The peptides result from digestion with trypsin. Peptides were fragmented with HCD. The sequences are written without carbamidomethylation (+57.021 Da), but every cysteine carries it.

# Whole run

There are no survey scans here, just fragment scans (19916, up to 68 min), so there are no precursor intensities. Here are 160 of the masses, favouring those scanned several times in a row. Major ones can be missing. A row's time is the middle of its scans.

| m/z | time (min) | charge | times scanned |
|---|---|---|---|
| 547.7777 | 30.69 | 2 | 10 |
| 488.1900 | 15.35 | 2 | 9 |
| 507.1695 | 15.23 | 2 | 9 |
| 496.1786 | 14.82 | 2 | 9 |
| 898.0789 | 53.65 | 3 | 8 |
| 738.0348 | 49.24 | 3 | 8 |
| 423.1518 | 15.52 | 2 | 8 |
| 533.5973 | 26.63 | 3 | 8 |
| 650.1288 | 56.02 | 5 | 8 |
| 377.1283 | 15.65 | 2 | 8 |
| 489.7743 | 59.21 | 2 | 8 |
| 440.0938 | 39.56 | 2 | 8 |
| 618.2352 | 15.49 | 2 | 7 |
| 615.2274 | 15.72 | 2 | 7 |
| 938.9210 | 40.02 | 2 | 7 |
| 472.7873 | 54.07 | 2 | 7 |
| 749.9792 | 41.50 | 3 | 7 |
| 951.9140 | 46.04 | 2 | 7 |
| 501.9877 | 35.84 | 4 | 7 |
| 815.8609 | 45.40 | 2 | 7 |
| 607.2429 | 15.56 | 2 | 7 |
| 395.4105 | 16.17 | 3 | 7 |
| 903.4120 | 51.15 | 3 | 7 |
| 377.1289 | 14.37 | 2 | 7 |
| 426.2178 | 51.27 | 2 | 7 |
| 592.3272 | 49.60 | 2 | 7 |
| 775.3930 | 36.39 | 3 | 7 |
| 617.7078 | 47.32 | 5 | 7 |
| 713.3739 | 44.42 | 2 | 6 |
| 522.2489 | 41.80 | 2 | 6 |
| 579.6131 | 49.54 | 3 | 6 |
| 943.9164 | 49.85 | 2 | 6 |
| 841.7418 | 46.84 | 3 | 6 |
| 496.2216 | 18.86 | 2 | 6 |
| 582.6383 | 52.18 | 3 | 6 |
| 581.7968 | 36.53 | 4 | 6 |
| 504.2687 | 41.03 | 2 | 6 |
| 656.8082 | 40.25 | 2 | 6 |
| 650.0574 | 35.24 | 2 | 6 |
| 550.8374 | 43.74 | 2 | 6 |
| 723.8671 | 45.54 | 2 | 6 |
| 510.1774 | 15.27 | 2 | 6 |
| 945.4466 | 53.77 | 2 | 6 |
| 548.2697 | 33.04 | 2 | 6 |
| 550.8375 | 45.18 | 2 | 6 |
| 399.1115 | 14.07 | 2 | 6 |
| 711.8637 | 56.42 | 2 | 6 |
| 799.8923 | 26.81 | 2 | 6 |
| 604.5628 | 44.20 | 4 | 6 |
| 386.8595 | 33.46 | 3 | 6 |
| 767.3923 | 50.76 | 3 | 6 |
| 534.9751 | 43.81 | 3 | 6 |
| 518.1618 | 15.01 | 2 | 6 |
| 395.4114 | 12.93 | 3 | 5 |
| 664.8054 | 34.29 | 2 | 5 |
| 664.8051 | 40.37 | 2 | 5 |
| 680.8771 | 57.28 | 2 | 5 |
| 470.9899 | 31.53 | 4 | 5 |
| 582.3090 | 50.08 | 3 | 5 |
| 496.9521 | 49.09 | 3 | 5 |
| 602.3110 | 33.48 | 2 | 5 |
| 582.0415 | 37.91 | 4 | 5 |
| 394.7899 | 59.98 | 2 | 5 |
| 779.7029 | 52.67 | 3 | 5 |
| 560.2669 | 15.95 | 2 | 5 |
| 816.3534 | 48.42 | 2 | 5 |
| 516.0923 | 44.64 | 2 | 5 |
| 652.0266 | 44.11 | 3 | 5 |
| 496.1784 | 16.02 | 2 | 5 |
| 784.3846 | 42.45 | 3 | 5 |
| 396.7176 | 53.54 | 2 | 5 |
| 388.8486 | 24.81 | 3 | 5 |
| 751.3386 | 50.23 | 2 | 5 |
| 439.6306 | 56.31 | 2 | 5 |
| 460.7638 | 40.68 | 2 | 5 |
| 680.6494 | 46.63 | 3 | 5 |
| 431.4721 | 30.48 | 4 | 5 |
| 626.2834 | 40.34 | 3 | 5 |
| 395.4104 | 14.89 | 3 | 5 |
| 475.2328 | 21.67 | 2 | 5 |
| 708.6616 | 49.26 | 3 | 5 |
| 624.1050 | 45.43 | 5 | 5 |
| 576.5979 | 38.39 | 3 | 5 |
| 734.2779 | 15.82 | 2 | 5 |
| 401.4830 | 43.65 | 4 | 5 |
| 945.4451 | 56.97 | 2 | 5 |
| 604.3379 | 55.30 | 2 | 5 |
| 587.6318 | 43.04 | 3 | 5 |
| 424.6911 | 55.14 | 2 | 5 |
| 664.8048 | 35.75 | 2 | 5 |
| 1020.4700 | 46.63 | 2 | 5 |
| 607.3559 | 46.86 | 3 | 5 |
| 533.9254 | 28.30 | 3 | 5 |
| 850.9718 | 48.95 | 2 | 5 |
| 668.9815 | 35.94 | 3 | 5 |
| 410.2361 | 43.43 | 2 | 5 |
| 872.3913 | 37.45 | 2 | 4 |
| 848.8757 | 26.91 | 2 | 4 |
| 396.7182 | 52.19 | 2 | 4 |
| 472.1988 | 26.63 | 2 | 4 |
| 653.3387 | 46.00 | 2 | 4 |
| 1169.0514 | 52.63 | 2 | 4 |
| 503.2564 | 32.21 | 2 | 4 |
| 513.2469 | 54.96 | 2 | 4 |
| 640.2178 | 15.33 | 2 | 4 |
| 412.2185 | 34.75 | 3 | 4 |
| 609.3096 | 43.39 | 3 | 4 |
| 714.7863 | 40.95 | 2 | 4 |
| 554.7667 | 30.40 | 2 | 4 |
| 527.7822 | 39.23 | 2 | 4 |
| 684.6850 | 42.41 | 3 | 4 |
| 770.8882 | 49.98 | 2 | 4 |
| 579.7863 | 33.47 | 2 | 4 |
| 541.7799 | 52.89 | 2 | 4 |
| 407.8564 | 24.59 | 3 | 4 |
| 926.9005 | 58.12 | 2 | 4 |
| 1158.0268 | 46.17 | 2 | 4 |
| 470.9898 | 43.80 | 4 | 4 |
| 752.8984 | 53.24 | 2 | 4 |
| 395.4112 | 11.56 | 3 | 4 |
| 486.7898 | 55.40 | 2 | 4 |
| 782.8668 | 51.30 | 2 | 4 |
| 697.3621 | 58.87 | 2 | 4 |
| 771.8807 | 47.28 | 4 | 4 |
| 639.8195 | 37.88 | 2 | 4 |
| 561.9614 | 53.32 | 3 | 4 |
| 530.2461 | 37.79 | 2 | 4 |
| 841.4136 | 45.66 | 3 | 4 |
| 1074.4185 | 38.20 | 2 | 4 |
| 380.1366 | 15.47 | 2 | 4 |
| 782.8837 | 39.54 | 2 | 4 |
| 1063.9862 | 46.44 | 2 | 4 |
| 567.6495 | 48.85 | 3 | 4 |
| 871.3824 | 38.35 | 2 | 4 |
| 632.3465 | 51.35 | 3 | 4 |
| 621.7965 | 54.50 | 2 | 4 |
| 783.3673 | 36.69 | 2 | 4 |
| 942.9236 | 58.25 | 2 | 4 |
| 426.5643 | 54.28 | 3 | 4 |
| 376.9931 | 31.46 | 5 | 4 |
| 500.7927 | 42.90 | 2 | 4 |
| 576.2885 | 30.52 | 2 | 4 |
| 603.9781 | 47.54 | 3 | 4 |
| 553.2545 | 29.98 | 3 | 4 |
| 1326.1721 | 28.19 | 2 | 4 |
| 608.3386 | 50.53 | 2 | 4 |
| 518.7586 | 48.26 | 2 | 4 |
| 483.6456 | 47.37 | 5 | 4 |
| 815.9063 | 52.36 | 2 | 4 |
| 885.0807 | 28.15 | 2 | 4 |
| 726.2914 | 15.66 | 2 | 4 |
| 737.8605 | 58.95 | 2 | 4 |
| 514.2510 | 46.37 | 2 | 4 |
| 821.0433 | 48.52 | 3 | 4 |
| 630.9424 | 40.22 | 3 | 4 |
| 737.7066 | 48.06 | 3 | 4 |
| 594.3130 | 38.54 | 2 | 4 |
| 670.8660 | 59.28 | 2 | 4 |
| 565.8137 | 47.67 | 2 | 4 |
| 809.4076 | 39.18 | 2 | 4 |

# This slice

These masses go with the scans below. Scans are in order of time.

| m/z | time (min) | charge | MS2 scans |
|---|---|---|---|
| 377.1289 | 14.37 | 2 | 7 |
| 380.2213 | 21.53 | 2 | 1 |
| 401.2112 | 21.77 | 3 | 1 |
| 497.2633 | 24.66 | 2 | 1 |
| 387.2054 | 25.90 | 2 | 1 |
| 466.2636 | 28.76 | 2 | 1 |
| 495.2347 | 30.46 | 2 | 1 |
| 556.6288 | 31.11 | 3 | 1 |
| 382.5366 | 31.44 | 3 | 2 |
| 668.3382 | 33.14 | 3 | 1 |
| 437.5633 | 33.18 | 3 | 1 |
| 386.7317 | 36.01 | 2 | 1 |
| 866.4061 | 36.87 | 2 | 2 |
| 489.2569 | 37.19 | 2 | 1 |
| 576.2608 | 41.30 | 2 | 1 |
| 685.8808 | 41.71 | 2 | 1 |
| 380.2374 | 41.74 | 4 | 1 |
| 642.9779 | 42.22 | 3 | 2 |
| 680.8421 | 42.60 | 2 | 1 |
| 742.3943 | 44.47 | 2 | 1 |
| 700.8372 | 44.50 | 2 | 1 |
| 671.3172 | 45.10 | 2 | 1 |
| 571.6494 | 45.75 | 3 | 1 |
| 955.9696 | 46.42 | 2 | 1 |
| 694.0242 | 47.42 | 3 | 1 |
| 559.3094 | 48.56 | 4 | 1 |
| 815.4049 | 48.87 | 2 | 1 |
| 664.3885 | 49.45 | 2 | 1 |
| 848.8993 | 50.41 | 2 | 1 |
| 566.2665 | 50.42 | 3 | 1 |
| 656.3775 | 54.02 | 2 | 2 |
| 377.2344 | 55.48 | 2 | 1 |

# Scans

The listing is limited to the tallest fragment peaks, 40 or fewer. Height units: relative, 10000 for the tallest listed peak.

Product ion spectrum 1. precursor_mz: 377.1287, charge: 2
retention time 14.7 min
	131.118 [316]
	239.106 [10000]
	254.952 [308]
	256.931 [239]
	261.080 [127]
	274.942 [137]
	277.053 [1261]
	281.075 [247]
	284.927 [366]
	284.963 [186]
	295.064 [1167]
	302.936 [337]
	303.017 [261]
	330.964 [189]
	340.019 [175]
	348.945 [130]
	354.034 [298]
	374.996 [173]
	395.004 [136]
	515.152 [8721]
Best candidate: unidentified

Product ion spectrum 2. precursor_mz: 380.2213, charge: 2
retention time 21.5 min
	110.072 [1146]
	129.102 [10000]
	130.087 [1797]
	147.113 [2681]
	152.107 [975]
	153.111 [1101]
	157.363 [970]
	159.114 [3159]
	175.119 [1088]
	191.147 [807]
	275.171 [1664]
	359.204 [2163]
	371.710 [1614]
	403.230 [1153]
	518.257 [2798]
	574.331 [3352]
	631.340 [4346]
Best candidate: KLDQAGK
How sure: 99%
Labelled peaks: 147.11 (y_1), 275.17 (y_3), 403.23 (y_4), 518.26 (y_5), 631.34 (y_6), 129.10 (y_1-H2O), 130.09 (y_1-NH3), 371.71 (parent-NH3 2+)

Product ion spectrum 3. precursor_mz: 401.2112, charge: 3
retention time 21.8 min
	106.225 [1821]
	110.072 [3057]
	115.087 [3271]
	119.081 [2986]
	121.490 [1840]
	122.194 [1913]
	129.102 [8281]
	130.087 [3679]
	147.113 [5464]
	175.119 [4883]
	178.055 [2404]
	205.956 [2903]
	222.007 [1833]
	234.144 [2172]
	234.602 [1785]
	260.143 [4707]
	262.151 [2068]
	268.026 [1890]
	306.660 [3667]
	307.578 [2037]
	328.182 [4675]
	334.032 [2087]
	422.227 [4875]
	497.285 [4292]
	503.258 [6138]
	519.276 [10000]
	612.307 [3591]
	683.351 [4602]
Best candidate: RKPDDAPSTSK
How sure: 95%
Labelled peaks: 147.11 (y_1), 234.14 (y_2), 422.23 (y_4), 519.28 (y_5), 260.14 (y_5 2+), 497.29 (b_4), 612.31 (b_5), 306.66 (b_5 2+), 683.35 (b_6), 129.10 (y_1-H2O), 130.09 (y_1-NH3)

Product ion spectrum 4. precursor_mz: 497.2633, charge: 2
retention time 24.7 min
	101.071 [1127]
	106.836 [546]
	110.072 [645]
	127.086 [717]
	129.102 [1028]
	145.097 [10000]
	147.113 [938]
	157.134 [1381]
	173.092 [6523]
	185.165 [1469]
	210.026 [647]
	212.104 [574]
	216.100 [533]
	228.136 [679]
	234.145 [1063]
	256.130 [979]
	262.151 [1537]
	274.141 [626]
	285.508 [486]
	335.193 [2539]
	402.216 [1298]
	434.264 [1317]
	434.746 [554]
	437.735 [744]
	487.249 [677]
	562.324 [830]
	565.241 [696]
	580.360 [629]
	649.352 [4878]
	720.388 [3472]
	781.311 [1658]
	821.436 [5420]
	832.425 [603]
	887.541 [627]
Best candidate: TATASQVTSK
How sure: 99%
Labelled peaks: 147.11 (y_1), 234.15 (y_2), 335.19 (y_3), 434.26 (y_4), 562.32 (y_5), 649.35 (y_6), 720.39 (y_7), 821.44 (y_8), 173.09 (b_2), 274.14 (b_3), 129.10 (y_1-H2O), 402.22 (y_8-H2O 2+), 437.74 (y_9-H2O 2+), 256.13 (b_3-H2O), 145.10 (a_2), 216.10 (int SQ), 228.14 (int QV), 101.07 (immonium Q)

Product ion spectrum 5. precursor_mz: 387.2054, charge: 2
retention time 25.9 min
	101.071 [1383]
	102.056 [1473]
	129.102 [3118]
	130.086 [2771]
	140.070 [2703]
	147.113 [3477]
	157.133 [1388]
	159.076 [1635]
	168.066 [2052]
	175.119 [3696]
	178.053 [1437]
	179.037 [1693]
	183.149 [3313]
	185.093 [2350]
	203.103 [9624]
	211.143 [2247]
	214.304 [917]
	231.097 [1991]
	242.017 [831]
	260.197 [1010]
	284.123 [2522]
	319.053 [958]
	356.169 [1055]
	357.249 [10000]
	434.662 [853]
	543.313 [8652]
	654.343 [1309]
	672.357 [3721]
Best candidate: TEGEPIK
How sure: 98%
Labelled peaks: 147.11 (y_1), 260.20 (y_2), 357.25 (y_3), 543.31 (y_5), 672.36 (y_6), 231.10 (b_2), 129.10 (y_1-H2O), 130.09 (y_1-NH3), 654.34 (y_6-H2O), 203.10 (a_2), 183.15 (int PI-CO), 211.14 (int PI), 284.12 (int GEP), 102.06 (immonium E)

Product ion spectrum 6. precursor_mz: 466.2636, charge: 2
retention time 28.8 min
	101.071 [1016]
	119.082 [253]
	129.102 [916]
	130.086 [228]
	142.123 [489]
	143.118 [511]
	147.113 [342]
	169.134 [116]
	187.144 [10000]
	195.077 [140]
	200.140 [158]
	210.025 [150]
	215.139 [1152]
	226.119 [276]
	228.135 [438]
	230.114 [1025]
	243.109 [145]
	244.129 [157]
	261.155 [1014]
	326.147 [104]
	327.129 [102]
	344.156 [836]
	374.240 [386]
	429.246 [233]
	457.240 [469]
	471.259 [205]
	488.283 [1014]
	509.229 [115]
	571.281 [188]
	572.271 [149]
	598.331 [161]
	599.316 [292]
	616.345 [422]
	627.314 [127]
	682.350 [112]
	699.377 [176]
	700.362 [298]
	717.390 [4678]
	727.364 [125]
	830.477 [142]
Best candidate: TITQNLNK
How sure: 99%
Labelled peaks: 147.11 (y_1), 261.16 (y_2), 374.24 (y_3), 488.28 (y_4), 616.35 (y_5), 717.39 (y_6), 830.48 (y_7), 215.14 (b_2), 129.10 (y_1-H2O), 130.09 (y_1-NH3), 244.13 (y_2-NH3), 471.26 (y_4-NH3), 599.32 (y_5-NH3), 699.38 (y_6-H2O), 700.36 (y_6-NH3), 187.14 (a_2), 200.14 (int NL-CO), 228.14 (int NL), 230.11 (int TQ), 243.11 (int QN), 326.15 (int TQN-H2O), 344.16 (int TQN), 457.24 (int ITQN), 101.07 (immonium Q)

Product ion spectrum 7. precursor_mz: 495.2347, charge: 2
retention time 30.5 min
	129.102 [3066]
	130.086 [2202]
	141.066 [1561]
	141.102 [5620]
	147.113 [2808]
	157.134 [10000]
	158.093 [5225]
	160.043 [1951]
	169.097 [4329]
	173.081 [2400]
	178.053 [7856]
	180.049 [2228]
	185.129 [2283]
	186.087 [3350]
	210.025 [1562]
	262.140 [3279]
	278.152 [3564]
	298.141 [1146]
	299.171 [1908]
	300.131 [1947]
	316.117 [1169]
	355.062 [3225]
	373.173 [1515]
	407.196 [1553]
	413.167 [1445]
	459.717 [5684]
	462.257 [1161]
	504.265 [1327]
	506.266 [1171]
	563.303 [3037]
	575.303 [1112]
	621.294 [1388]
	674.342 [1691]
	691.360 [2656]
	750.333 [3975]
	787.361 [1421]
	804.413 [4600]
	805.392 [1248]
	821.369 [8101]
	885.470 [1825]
Best candidate: APAEDVEMK
How sure: 99%
Labelled peaks: 147.11 (y_1), 278.15 (y_2), 407.20 (y_3), 506.27 (y_4), 621.29 (y_5), 750.33 (y_6), 821.37 (y_7), 459.72 (y_8 2+), 169.10 (b_2), 129.10 (y_1-H2O), 130.09 (y_1-NH3), 141.10 (a_2), 298.14 (int PAE), 316.12 (int AED), 413.17 (int PAED)

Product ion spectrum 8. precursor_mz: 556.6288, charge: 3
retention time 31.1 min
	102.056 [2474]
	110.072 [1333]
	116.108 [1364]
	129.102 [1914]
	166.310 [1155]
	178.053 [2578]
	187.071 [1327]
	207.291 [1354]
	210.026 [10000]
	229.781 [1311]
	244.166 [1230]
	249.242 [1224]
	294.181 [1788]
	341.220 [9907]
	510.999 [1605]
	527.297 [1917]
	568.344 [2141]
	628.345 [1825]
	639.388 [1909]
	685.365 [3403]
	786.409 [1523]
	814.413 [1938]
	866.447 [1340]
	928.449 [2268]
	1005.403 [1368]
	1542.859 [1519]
Best candidate: RQELTGENTAVQPPK
How sure: 99%
Labelled peaks: 244.17 (y_2), 341.22 (y_3), 568.34 (y_5), 639.39 (y_6), 527.30 (b_4), 628.35 (b_5), 685.37 (b_6), 814.41 (b_7), 928.45 (b_8), 129.10 (y_1-H2O), 786.41 (a_7), 187.07 (int GE), 102.06 (immonium E)

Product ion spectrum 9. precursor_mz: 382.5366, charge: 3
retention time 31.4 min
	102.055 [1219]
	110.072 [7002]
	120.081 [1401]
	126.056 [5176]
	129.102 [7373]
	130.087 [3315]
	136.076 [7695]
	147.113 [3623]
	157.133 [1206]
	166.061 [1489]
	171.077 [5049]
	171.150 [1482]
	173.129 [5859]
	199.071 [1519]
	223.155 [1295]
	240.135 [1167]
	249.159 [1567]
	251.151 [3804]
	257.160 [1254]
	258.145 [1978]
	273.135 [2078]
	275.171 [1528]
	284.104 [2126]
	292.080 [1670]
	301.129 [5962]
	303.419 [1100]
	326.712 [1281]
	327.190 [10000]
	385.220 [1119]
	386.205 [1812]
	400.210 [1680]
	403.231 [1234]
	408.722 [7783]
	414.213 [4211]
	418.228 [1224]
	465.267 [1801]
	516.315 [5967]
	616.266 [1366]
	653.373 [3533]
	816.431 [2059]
Best candidate: ESLYHLQQK
How sure: 99%
Labelled peaks: 147.11 (y_1), 275.17 (y_2), 403.23 (y_3), 516.32 (y_4), 653.37 (y_5), 327.19 (y_5 2+), 816.43 (y_6), 408.72 (y_6 2+), 465.27 (y_7 2+), 129.10 (y_1-H2O), 130.09 (y_1-NH3), 257.16 (y_2-H2O), 258.15 (y_2-NH3), 385.22 (y_3-H2O), 386.21 (y_3-NH3), 400.21 (y_6-NH3 2+), 199.07 (b_2-H2O), 102.06 (a_1), 223.16 (int HL-CO), 251.15 (int HL), 273.14 (int YH-CO), 301.13 (int YH), 414.21 (int LYH), 110.07 (immonium H), 136.08 (immonium Y)

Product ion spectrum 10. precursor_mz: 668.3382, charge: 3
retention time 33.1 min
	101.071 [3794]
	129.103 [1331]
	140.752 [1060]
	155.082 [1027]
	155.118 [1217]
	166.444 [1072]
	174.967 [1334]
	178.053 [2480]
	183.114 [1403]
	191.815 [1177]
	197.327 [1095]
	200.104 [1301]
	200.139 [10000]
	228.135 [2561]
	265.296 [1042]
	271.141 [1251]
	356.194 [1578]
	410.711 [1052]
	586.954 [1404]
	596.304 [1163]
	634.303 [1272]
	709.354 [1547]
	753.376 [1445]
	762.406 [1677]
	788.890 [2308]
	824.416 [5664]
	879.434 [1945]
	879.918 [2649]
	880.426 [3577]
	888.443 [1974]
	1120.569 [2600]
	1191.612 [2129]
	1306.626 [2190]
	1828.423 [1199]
Best candidate: NLQAAAQDAGSTIKEDKDK
How sure: 99%
Labelled peaks: 634.30 (y_5), 762.41 (y_6), 1120.57 (y_10), 1191.61 (y_11), 596.30 (y_11 2+), 1306.63 (y_12), 753.38 (y_14 2+), 788.89 (y_15 2+), 824.42 (y_16 2+), 888.44 (y_17 2+), 228.14 (b_2), 356.19 (b_3), 129.10 (y_1-H2O), 709.35 (y_13-NH3 2+), 879.43 (y_17-H2O 2+), 879.92 (y_17-NH3 2+), 200.14 (a_2), 200.10 (int QA), 271.14 (int QAA), 101.07 (immonium Q), 880.43 (y_17-NH3 2+ isotope)

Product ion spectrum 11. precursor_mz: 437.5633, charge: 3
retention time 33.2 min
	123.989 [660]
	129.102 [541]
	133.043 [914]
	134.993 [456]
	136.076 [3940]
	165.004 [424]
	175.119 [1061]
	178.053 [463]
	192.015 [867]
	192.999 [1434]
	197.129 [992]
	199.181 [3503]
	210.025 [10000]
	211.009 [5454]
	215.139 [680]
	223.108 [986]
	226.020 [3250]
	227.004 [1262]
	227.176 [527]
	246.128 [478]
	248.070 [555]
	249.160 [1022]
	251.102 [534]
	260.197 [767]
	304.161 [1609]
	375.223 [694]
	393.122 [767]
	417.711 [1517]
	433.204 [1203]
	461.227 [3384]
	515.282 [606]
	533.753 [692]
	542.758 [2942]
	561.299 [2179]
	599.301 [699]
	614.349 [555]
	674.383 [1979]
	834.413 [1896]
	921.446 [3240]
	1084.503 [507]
Best candidate: IIYSCLKEER
How sure: 99%
Labelled peaks: 175.12 (y_1), 304.16 (y_2), 433.20 (y_3), 561.30 (y_4), 674.38 (y_5), 834.41 (y_6), 417.71 (y_6 2+), 921.45 (y_7), 461.23 (y_7 2+), 1084.50 (y_8), 542.76 (y_8 2+), 599.30 (y_9 2+), 227.18 (b_2), 533.75 (y_8-H2O 2+), 199.18 (a_2), 223.11 (int YS-CO), 248.07 (int SC), 251.10 (int YS), 133.04 (immonium C(cam)), 136.08 (immonium Y)

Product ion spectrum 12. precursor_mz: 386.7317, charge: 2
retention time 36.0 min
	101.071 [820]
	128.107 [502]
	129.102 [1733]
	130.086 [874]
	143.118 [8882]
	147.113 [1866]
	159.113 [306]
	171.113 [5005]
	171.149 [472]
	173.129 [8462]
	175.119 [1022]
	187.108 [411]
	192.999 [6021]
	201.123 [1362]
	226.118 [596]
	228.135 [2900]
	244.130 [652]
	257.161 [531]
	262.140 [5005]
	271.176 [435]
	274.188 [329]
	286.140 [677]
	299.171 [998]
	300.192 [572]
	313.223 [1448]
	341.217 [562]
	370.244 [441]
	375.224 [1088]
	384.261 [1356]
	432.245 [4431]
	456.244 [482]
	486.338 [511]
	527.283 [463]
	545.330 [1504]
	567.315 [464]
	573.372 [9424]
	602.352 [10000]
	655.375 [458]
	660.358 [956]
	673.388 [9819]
Best candidate: VAGLGLDK
How sure: 99%
Labelled peaks: 147.11 (y_1), 262.14 (y_2), 375.22 (y_3), 432.25 (y_4), 545.33 (y_5), 602.35 (y_6), 673.39 (y_7), 171.11 (b_2), 228.14 (b_3), 341.22 (b_4), 129.10 (y_1-H2O), 130.09 (y_1-NH3), 244.13 (y_2-H2O), 655.38 (y_7-H2O), 143.12 (a_2), 313.22 (a_4), 286.14 (int GLD), 299.17 (int AGLG)

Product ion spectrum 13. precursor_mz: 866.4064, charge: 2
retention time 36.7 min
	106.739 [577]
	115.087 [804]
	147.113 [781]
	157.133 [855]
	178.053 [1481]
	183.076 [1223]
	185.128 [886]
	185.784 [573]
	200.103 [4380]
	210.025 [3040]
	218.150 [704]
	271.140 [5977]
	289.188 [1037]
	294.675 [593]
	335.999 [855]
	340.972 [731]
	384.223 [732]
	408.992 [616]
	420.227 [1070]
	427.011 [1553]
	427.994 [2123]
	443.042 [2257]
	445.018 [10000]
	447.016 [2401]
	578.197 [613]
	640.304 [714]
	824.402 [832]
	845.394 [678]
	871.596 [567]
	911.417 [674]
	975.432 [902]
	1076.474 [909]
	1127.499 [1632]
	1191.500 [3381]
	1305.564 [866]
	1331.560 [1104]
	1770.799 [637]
Best candidate: AQALRDTSTM(+15.99)GYMAAK isolated at M+1
How sure: 90%
Labelled peaks: 147.11 (y_1), 218.15 (y_2), 289.19 (y_3), 420.23 (y_4), 975.43 (y_9), 1076.47 (y_10), 1191.50 (y_11), 200.10 (b_2), 271.14 (b_3), 384.22 (b_4), 824.40 (y_8-CH4SO), 1127.50 (y_11-CH4SO), 183.08 (b_2-NH3)

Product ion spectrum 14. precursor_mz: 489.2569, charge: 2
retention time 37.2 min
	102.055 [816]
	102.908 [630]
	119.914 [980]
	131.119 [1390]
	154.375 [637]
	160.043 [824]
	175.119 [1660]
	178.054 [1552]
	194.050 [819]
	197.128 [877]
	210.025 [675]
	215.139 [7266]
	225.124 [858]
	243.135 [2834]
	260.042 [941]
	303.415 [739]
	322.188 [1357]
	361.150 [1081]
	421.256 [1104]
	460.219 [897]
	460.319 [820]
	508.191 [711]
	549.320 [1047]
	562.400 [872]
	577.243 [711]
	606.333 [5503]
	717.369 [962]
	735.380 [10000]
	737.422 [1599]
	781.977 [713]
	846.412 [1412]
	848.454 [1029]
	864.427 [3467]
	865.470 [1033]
Best candidate: LEEGGAVFR
How sure: 99%
Labelled peaks: 175.12 (y_1), 322.19 (y_2), 421.26 (y_3), 549.32 (y_5), 606.33 (y_6), 735.38 (y_7), 864.43 (y_8), 243.14 (b_2), 717.37 (y_7-H2O), 846.41 (y_8-H2O), 225.12 (b_2-H2O), 215.14 (a_2), 102.06 (immonium E)

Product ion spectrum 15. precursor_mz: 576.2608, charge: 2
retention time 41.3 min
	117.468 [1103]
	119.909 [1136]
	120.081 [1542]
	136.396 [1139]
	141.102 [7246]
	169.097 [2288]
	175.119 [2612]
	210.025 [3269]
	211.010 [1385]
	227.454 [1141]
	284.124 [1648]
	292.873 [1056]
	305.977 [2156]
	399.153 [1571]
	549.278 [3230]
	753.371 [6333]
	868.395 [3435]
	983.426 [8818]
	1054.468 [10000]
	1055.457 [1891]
Best candidate: PADDGFGSMVR
How sure: 99%
Labelled peaks: 175.12 (y_1), 549.28 (y_5), 753.37 (y_7), 868.40 (y_8), 983.43 (y_9), 1054.47 (y_10), 169.10 (b_2), 284.12 (b_3), 399.15 (b_4), 141.10 (a_2), 120.08 (immonium F)

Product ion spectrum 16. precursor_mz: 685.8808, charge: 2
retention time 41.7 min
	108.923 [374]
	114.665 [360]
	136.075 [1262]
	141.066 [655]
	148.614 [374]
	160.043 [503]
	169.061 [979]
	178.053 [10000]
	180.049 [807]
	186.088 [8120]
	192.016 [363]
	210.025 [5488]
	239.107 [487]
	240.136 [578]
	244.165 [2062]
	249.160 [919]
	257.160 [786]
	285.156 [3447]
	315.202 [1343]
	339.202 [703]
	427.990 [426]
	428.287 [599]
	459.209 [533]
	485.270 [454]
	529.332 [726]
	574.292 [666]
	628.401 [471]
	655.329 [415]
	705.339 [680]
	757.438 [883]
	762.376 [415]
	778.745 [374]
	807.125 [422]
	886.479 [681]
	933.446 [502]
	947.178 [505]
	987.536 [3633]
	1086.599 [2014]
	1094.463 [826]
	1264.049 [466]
Best candidate: ANVVTEEVTIAPK
How sure: 99%
Labelled peaks: 244.17 (y_2), 315.20 (y_3), 428.29 (y_4), 529.33 (y_5), 628.40 (y_6), 757.44 (y_7), 886.48 (y_8), 987.54 (y_9), 1086.60 (y_10), 186.09 (b_2), 285.16 (b_3), 485.27 (b_5), 169.06 (b_2-NH3), 257.16 (a_3), 459.21 (int VTEE)

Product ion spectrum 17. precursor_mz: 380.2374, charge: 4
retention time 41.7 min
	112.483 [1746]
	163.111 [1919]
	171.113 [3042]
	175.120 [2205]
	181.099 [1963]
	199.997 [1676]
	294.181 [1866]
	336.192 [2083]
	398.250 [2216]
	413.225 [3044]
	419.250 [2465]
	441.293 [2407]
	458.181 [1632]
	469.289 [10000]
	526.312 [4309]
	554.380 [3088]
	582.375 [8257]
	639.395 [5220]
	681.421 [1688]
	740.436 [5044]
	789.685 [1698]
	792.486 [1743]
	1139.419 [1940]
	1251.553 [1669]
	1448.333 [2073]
Best candidate: RIQALVPTILTHR
How sure: 99%
Labelled peaks: 175.12 (y_1), 413.23 (y_3), 526.31 (y_4), 639.40 (y_5), 740.44 (y_6), 419.25 (y_7 2+), 681.42 (y_12 2+), 398.25 (b_3), 469.29 (b_4), 582.38 (b_5), 441.29 (a_4), 554.38 (a_5)

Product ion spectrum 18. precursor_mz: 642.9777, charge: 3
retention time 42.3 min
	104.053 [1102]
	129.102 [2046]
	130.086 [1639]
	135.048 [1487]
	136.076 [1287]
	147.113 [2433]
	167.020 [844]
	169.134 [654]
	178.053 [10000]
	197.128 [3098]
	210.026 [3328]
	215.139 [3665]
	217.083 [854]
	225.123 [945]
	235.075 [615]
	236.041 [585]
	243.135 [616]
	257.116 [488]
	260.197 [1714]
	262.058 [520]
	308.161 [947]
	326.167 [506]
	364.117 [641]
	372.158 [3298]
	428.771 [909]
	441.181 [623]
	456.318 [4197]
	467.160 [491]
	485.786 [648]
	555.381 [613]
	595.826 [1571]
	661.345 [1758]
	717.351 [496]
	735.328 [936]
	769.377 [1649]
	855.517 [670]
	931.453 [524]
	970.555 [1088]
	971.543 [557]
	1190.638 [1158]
Best candidate: ELM(+15.99)SEMGYDGDKVPVIK
How sure: 99%
Labelled peaks: 147.11 (y_1), 260.20 (y_2), 456.32 (y_4), 555.38 (y_5), 855.52 (y_8), 970.56 (y_9), 485.79 (y_9 2+), 1190.64 (y_11), 595.83 (y_11 2+), 661.35 (y_12 2+), 769.38 (y_14 2+), 243.14 (b_2), 129.10 (y_1-H2O), 130.09 (y_1-NH3), 717.35 (y_13-NH3 2+), 225.12 (b_2-H2O), 372.16 (b_3-H2O), 215.14 (a_2), 169.13 (int VP-CO), 197.13 (int VP), 217.08 (int SE), 235.08 (int M(+15.99)S), 364.12 (int M(+15.99)SE), 467.16 (int MGYD), 104.05 (immonium M), 136.08 (immonium Y)

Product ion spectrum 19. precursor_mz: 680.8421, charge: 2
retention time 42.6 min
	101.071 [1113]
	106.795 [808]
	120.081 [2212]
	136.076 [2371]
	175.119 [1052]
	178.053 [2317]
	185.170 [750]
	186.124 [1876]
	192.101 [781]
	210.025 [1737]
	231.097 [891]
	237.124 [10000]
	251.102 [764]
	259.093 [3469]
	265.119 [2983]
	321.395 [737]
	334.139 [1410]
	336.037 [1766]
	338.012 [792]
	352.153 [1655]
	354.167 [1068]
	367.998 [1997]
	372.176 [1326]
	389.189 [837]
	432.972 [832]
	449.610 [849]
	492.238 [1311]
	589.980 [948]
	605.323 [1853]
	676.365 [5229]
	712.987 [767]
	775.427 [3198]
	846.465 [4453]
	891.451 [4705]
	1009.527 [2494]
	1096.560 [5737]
Best candidate: TYSYAVALSTER
How sure: 99%
Labelled peaks: 175.12 (y_1), 492.24 (y_4), 605.32 (y_5), 676.37 (y_6), 775.43 (y_7), 846.47 (y_8), 1009.53 (y_9), 1096.56 (y_10), 265.12 (b_2), 352.15 (b_3), 334.14 (b_3-H2O), 237.12 (a_2), 231.10 (int TE), 251.10 (int YS), 136.08 (immonium Y)

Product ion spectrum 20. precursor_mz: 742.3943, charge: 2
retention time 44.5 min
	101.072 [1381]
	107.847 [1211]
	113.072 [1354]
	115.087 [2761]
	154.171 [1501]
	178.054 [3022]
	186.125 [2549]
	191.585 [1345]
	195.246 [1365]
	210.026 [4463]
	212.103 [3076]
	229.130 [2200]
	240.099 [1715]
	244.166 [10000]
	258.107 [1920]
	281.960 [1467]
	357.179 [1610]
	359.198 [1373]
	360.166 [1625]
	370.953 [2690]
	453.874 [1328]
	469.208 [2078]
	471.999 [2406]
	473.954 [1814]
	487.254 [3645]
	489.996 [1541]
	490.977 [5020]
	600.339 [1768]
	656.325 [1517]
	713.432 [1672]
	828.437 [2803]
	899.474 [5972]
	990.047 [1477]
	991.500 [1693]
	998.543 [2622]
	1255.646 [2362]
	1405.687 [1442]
Best candidate: AREQVADLIGADPK isolated at M+1
How sure: 55%
Could also be: AREQ(+0.98)VADLIGADPK (35%)
Either deamidation, or the instrument picked a heavier isotope.
Labelled peaks, assuming the first: 244.17 (y_2), 359.20 (y_3), 487.25 (y_5), 600.34 (y_6), 713.43 (y_7), 828.44 (y_8), 899.47 (y_9), 998.54 (y_10), 1255.65 (y_12), 357.18 (int EQV), 101.07 (immonium Q)

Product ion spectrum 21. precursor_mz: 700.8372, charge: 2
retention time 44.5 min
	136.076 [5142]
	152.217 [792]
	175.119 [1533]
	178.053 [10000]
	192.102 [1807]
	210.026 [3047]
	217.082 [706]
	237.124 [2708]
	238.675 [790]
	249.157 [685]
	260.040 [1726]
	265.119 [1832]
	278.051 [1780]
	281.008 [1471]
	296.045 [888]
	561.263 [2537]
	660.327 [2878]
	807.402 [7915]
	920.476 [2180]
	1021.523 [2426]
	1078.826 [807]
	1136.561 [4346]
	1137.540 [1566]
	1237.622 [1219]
Best candidate: YTDTLFVEQER
How sure: 99%
Labelled peaks: 175.12 (y_1), 561.26 (y_4), 660.33 (y_5), 807.40 (y_6), 920.48 (y_7), 1021.52 (y_8), 1136.56 (y_9), 1237.62 (y_10), 265.12 (b_2), 237.12 (a_2), 217.08 (int TD), 136.08 (immonium Y)

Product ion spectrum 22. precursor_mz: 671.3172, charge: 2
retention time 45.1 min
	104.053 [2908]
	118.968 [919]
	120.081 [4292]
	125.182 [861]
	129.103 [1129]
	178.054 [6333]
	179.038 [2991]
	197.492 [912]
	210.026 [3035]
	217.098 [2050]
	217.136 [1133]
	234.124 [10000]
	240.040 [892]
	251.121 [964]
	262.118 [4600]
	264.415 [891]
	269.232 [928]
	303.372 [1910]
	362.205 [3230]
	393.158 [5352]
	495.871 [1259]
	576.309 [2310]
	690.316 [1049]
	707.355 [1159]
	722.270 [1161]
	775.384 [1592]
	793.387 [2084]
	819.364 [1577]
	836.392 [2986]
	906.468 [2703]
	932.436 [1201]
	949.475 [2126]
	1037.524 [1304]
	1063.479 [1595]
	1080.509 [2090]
Best candidate: NFMIEMGR(+0.98)NTK
How sure: 90%
Labelled peaks: 362.21 (y_3), 576.31 (y_5), 707.36 (y_6), 836.39 (y_7), 949.48 (y_8), 1080.51 (y_9), 262.12 (b_2), 393.16 (b_3), 129.10 (y_1-H2O), 690.32 (y_6-NH3), 819.36 (y_7-NH3), 234.12 (a_2), 104.05 (immonium M), 120.08 (immonium F)

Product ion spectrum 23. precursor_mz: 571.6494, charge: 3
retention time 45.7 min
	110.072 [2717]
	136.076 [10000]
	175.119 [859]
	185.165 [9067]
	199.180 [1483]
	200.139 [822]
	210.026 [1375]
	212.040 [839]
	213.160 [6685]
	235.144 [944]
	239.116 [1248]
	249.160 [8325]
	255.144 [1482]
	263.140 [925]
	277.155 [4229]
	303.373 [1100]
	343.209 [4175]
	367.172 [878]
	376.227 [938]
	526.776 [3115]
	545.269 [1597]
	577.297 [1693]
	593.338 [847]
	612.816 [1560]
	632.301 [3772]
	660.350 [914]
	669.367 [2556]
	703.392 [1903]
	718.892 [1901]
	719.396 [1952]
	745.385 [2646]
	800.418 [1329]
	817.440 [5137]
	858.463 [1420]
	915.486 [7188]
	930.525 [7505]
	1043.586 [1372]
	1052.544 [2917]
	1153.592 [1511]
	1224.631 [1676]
Best candidate: IYVLATHGLLSSDAPR
How sure: 99%
Labelled peaks: 175.12 (y_1), 343.21 (y_3), 545.27 (y_5), 632.30 (y_6), 745.39 (y_7), 858.46 (y_8), 915.49 (y_9), 1052.54 (y_10), 526.78 (y_10 2+), 1153.59 (y_11), 577.30 (y_11 2+), 1224.63 (y_12), 612.82 (y_12 2+), 669.37 (y_13 2+), 718.89 (y_14 2+), 800.42 (y_15 2+), 277.16 (b_2), 376.23 (b_3), 255.14 (y_2-NH3), 660.35 (y_13-H2O 2+), 249.16 (a_2), 185.17 (int VL-CO), 213.16 (int VL), 235.14 (int YV-CO), 239.12 (int TH), 263.14 (int YV), 367.17 (int ATHG), 110.07 (immonium H), 136.08 (immonium Y), 719.40 (y_14 2+ isotope)

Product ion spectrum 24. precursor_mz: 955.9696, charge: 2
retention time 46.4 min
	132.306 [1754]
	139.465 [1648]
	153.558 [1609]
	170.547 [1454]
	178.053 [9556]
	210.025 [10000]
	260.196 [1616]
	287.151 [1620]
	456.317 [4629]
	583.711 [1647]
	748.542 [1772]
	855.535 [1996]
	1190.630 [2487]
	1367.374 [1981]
Against scan 18, the neutral mass is about 15.99 Da lighter. Recurring here: that scan's y_2, y_4, y_8 and y_11.
Best candidate: ELMSEMGYDGDKVPVIK
How sure: 90%
Labelled peaks: 260.20 (y_2), 456.32 (y_4), 855.54 (y_8), 1190.63 (y_11)

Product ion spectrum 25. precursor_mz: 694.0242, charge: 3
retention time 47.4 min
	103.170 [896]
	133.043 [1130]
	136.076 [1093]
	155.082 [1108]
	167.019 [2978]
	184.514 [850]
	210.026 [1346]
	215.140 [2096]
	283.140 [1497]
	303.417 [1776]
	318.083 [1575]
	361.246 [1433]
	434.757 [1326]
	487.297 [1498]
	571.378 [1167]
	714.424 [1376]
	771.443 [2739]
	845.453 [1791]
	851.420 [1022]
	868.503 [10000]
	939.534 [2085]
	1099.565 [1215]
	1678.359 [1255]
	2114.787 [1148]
Best candidate: GPAADGAAGVTLCAPGGAVAAVAR
How sure: 90%
Labelled peaks: 487.30 (y_5), 714.42 (y_8), 771.44 (y_9), 868.50 (y_10), 434.76 (y_10 2+), 939.53 (y_11), 1099.57 (y_12), 155.08 (b_2), 215.14 (int TL), 283.14 (int APGG), 133.04 (immonium C(cam))

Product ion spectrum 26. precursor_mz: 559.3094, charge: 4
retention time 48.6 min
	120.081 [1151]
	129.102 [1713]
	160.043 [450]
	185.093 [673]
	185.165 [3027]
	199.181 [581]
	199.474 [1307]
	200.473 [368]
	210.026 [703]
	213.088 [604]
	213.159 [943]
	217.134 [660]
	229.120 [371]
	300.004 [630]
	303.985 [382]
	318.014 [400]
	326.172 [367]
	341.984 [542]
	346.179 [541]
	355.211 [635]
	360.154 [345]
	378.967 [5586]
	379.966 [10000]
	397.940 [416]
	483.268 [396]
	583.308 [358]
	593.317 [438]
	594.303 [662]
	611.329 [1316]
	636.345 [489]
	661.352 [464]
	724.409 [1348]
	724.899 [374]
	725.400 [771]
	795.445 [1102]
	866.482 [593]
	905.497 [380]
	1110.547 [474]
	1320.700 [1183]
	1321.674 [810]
Best candidate: VLDPFTIKPLDEAAIQQHAK
How sure: 99%
Labelled peaks: 355.21 (y_3), 483.27 (y_4), 611.33 (y_5), 724.41 (y_6), 795.45 (y_7), 866.48 (y_8), 1110.55 (y_10), 1320.70 (y_12), 724.90 (y_13 2+), 905.50 (y_16 2+), 636.35 (y_17 3+), 213.16 (b_2), 129.10 (y_1-H2O), 594.30 (y_5-NH3), 185.17 (a_2), 326.17 (int LDP), 346.18 (int PFT), 360.15 (int DPF), 120.08 (immonium F)

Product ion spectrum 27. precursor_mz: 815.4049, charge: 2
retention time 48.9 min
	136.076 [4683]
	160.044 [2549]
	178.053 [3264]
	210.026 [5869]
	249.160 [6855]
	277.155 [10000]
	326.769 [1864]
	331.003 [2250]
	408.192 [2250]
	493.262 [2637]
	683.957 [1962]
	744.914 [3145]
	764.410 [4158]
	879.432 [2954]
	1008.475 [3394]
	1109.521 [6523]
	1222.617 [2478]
Best candidate: LYMLTEDGTLSTTGK
How sure: 99%
Labelled peaks: 493.26 (y_5), 764.41 (y_8), 879.43 (y_9), 1008.48 (y_10), 1109.52 (y_11), 1222.62 (y_12), 277.16 (b_2), 408.19 (b_3), 249.16 (a_2), 136.08 (immonium Y)

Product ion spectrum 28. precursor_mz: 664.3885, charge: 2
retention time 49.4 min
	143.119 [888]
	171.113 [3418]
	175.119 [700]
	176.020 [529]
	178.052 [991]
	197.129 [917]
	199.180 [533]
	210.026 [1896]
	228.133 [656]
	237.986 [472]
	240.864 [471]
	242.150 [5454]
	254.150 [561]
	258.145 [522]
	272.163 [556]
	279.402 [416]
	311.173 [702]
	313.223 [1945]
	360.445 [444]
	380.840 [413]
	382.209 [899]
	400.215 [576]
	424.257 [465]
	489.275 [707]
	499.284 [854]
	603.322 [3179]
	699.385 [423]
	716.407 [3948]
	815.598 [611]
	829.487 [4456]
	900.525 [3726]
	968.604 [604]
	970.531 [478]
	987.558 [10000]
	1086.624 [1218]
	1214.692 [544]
Best candidate: LGAVSALINSNLR
How sure: 99%
Labelled peaks: 175.12 (y_1), 489.28 (y_4), 603.32 (y_5), 716.41 (y_6), 829.49 (y_7), 900.53 (y_8), 987.56 (y_9), 1086.62 (y_10), 1214.69 (y_12), 171.11 (b_2), 242.15 (b_3), 499.28 (b_6), 699.39 (y_6-NH3), 970.53 (y_9-NH3), 143.12 (a_2), 228.13 (int IN), 254.15 (int SAL-H2O), 258.15 (int AVS), 272.16 (int SAL)

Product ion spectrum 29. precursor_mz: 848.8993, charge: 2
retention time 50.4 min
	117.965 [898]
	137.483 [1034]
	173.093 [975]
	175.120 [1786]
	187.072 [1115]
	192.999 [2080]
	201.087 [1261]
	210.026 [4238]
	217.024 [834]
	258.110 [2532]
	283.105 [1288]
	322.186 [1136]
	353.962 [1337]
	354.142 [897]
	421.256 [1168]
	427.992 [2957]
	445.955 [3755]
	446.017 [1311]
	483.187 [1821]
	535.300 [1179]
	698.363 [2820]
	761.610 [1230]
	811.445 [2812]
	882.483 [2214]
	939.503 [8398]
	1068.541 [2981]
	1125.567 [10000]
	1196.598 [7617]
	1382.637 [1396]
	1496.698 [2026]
Best candidate: AEGGGEAGEGALYNVFR
How sure: 99%
Labelled peaks: 175.12 (y_1), 322.19 (y_2), 421.26 (y_3), 535.30 (y_4), 698.36 (y_5), 811.45 (y_6), 882.48 (y_7), 939.50 (y_8), 1068.54 (y_9), 1125.57 (y_10), 1196.60 (y_11), 1496.70 (y_15), 201.09 (b_2), 258.11 (b_3), 354.14 (b_5-H2O), 483.19 (b_6-H2O), 173.09 (a_2), 187.07 (int EG)

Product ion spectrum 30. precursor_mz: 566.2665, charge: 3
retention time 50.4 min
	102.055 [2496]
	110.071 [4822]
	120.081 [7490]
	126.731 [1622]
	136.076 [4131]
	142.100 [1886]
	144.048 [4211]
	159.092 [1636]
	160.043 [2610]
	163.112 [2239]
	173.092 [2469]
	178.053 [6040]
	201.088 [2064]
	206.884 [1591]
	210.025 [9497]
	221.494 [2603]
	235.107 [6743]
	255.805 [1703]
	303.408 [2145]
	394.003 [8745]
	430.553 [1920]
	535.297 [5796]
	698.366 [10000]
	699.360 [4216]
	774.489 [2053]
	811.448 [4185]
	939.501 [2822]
The same neutral mass as scan 29, at another charge and at about the same time. Recurring here: that scan's b_2, y_4, y_5, y_6 and y_8.
Best candidate: AEGGGEAGEGALYNVFR
How sure: 90%
Labelled peaks: 535.30 (y_4), 698.37 (y_5), 811.45 (y_6), 939.50 (y_8), 201.09 (b_2), 173.09 (a_2), 102.06 (immonium E), 120.08 (immonium F), 136.08 (immonium Y)

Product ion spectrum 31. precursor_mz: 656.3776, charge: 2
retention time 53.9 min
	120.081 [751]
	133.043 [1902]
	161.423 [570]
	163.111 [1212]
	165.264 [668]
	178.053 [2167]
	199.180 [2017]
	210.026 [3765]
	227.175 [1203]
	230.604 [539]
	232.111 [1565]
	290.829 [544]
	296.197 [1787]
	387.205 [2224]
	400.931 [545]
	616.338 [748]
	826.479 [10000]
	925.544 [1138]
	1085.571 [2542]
Best candidate: LLCVPLLQAER
How sure: 90%
Labelled peaks: 616.34 (y_5), 826.48 (y_7), 925.54 (y_8), 1085.57 (y_9), 227.18 (b_2), 387.21 (b_3), 199.18 (a_2), 133.04 (immonium C(cam))

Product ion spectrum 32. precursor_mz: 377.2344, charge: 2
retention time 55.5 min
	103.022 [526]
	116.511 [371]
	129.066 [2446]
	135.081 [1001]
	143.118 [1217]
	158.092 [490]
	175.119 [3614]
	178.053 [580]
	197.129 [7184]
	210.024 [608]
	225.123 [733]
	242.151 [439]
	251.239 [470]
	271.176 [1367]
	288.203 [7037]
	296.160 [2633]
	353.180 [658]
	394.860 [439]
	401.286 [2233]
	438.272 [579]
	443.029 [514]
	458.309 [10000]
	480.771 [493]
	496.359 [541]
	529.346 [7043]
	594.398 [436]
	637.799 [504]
Best candidate: (-17.03)-QIAGILR
How sure: 99%
Labelled peaks: 175.12 (y_1), 288.20 (y_2), 401.29 (y_3), 458.31 (y_4), 529.35 (y_5), 225.12 (b_2), 296.16 (b_3), 353.18 (b_4), 158.09 (y_1-NH3), 271.18 (y_2-NH3), 197.13 (a_2), 129.07 (int AG), 242.15 (int IAG)

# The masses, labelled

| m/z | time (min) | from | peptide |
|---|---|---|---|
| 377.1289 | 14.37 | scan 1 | unknown |
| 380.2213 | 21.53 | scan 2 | KLDQAGK |
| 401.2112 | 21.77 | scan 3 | RKPDDAPSTSK |
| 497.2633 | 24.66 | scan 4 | TATASQVTSK |
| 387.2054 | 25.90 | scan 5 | TEGEPIK |
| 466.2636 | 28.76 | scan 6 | TITQNLNK |
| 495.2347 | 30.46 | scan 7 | APAEDVEMK |
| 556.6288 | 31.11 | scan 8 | RQELTGENTAVQPPK |
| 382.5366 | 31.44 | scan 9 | ESLYHLQQK |
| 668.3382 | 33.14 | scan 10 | NLQAAAQDAGSTIKEDKDK |
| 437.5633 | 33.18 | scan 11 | IIYSCLKEER |
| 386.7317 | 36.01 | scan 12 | VAGLGLDK |
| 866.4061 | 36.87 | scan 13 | AQALRDTSTM(+15.99)GYMAAK isolated at M+1 |
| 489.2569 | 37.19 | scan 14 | LEEGGAVFR |
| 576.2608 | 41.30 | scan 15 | PADDGFGSMVR |
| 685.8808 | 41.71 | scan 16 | ANVVTEEVTIAPK |
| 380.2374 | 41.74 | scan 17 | RIQALVPTILTHR |
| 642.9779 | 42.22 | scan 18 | ELM(+15.99)SEMGYDGDKVPVIK |
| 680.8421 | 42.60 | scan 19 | TYSYAVALSTER |
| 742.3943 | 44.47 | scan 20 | AREQVADLIGADPK isolated at M+1 (uncertain) |
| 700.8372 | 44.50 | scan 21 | YTDTLFVEQER |
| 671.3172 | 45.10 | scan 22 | NFMIEMGR(+0.98)NTK |
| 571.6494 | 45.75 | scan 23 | IYVLATHGLLSSDAPR |
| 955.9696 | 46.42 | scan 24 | ELMSEMGYDGDKVPVIK |
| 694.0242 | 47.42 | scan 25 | GPAADGAAGVTLCAPGGAVAAVAR |
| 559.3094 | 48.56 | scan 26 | VLDPFTIKPLDEAAIQQHAK |
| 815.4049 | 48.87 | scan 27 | LYMLTEDGTLSTTGK |
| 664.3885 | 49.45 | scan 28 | LGAVSALINSNLR |
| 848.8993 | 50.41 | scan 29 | AEGGGEAGEGALYNVFR |
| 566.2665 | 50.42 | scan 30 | AEGGGEAGEGALYNVFR |
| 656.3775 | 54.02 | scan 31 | LLCVPLLQAER |
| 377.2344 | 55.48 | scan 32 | (-17.03)-QIAGILR |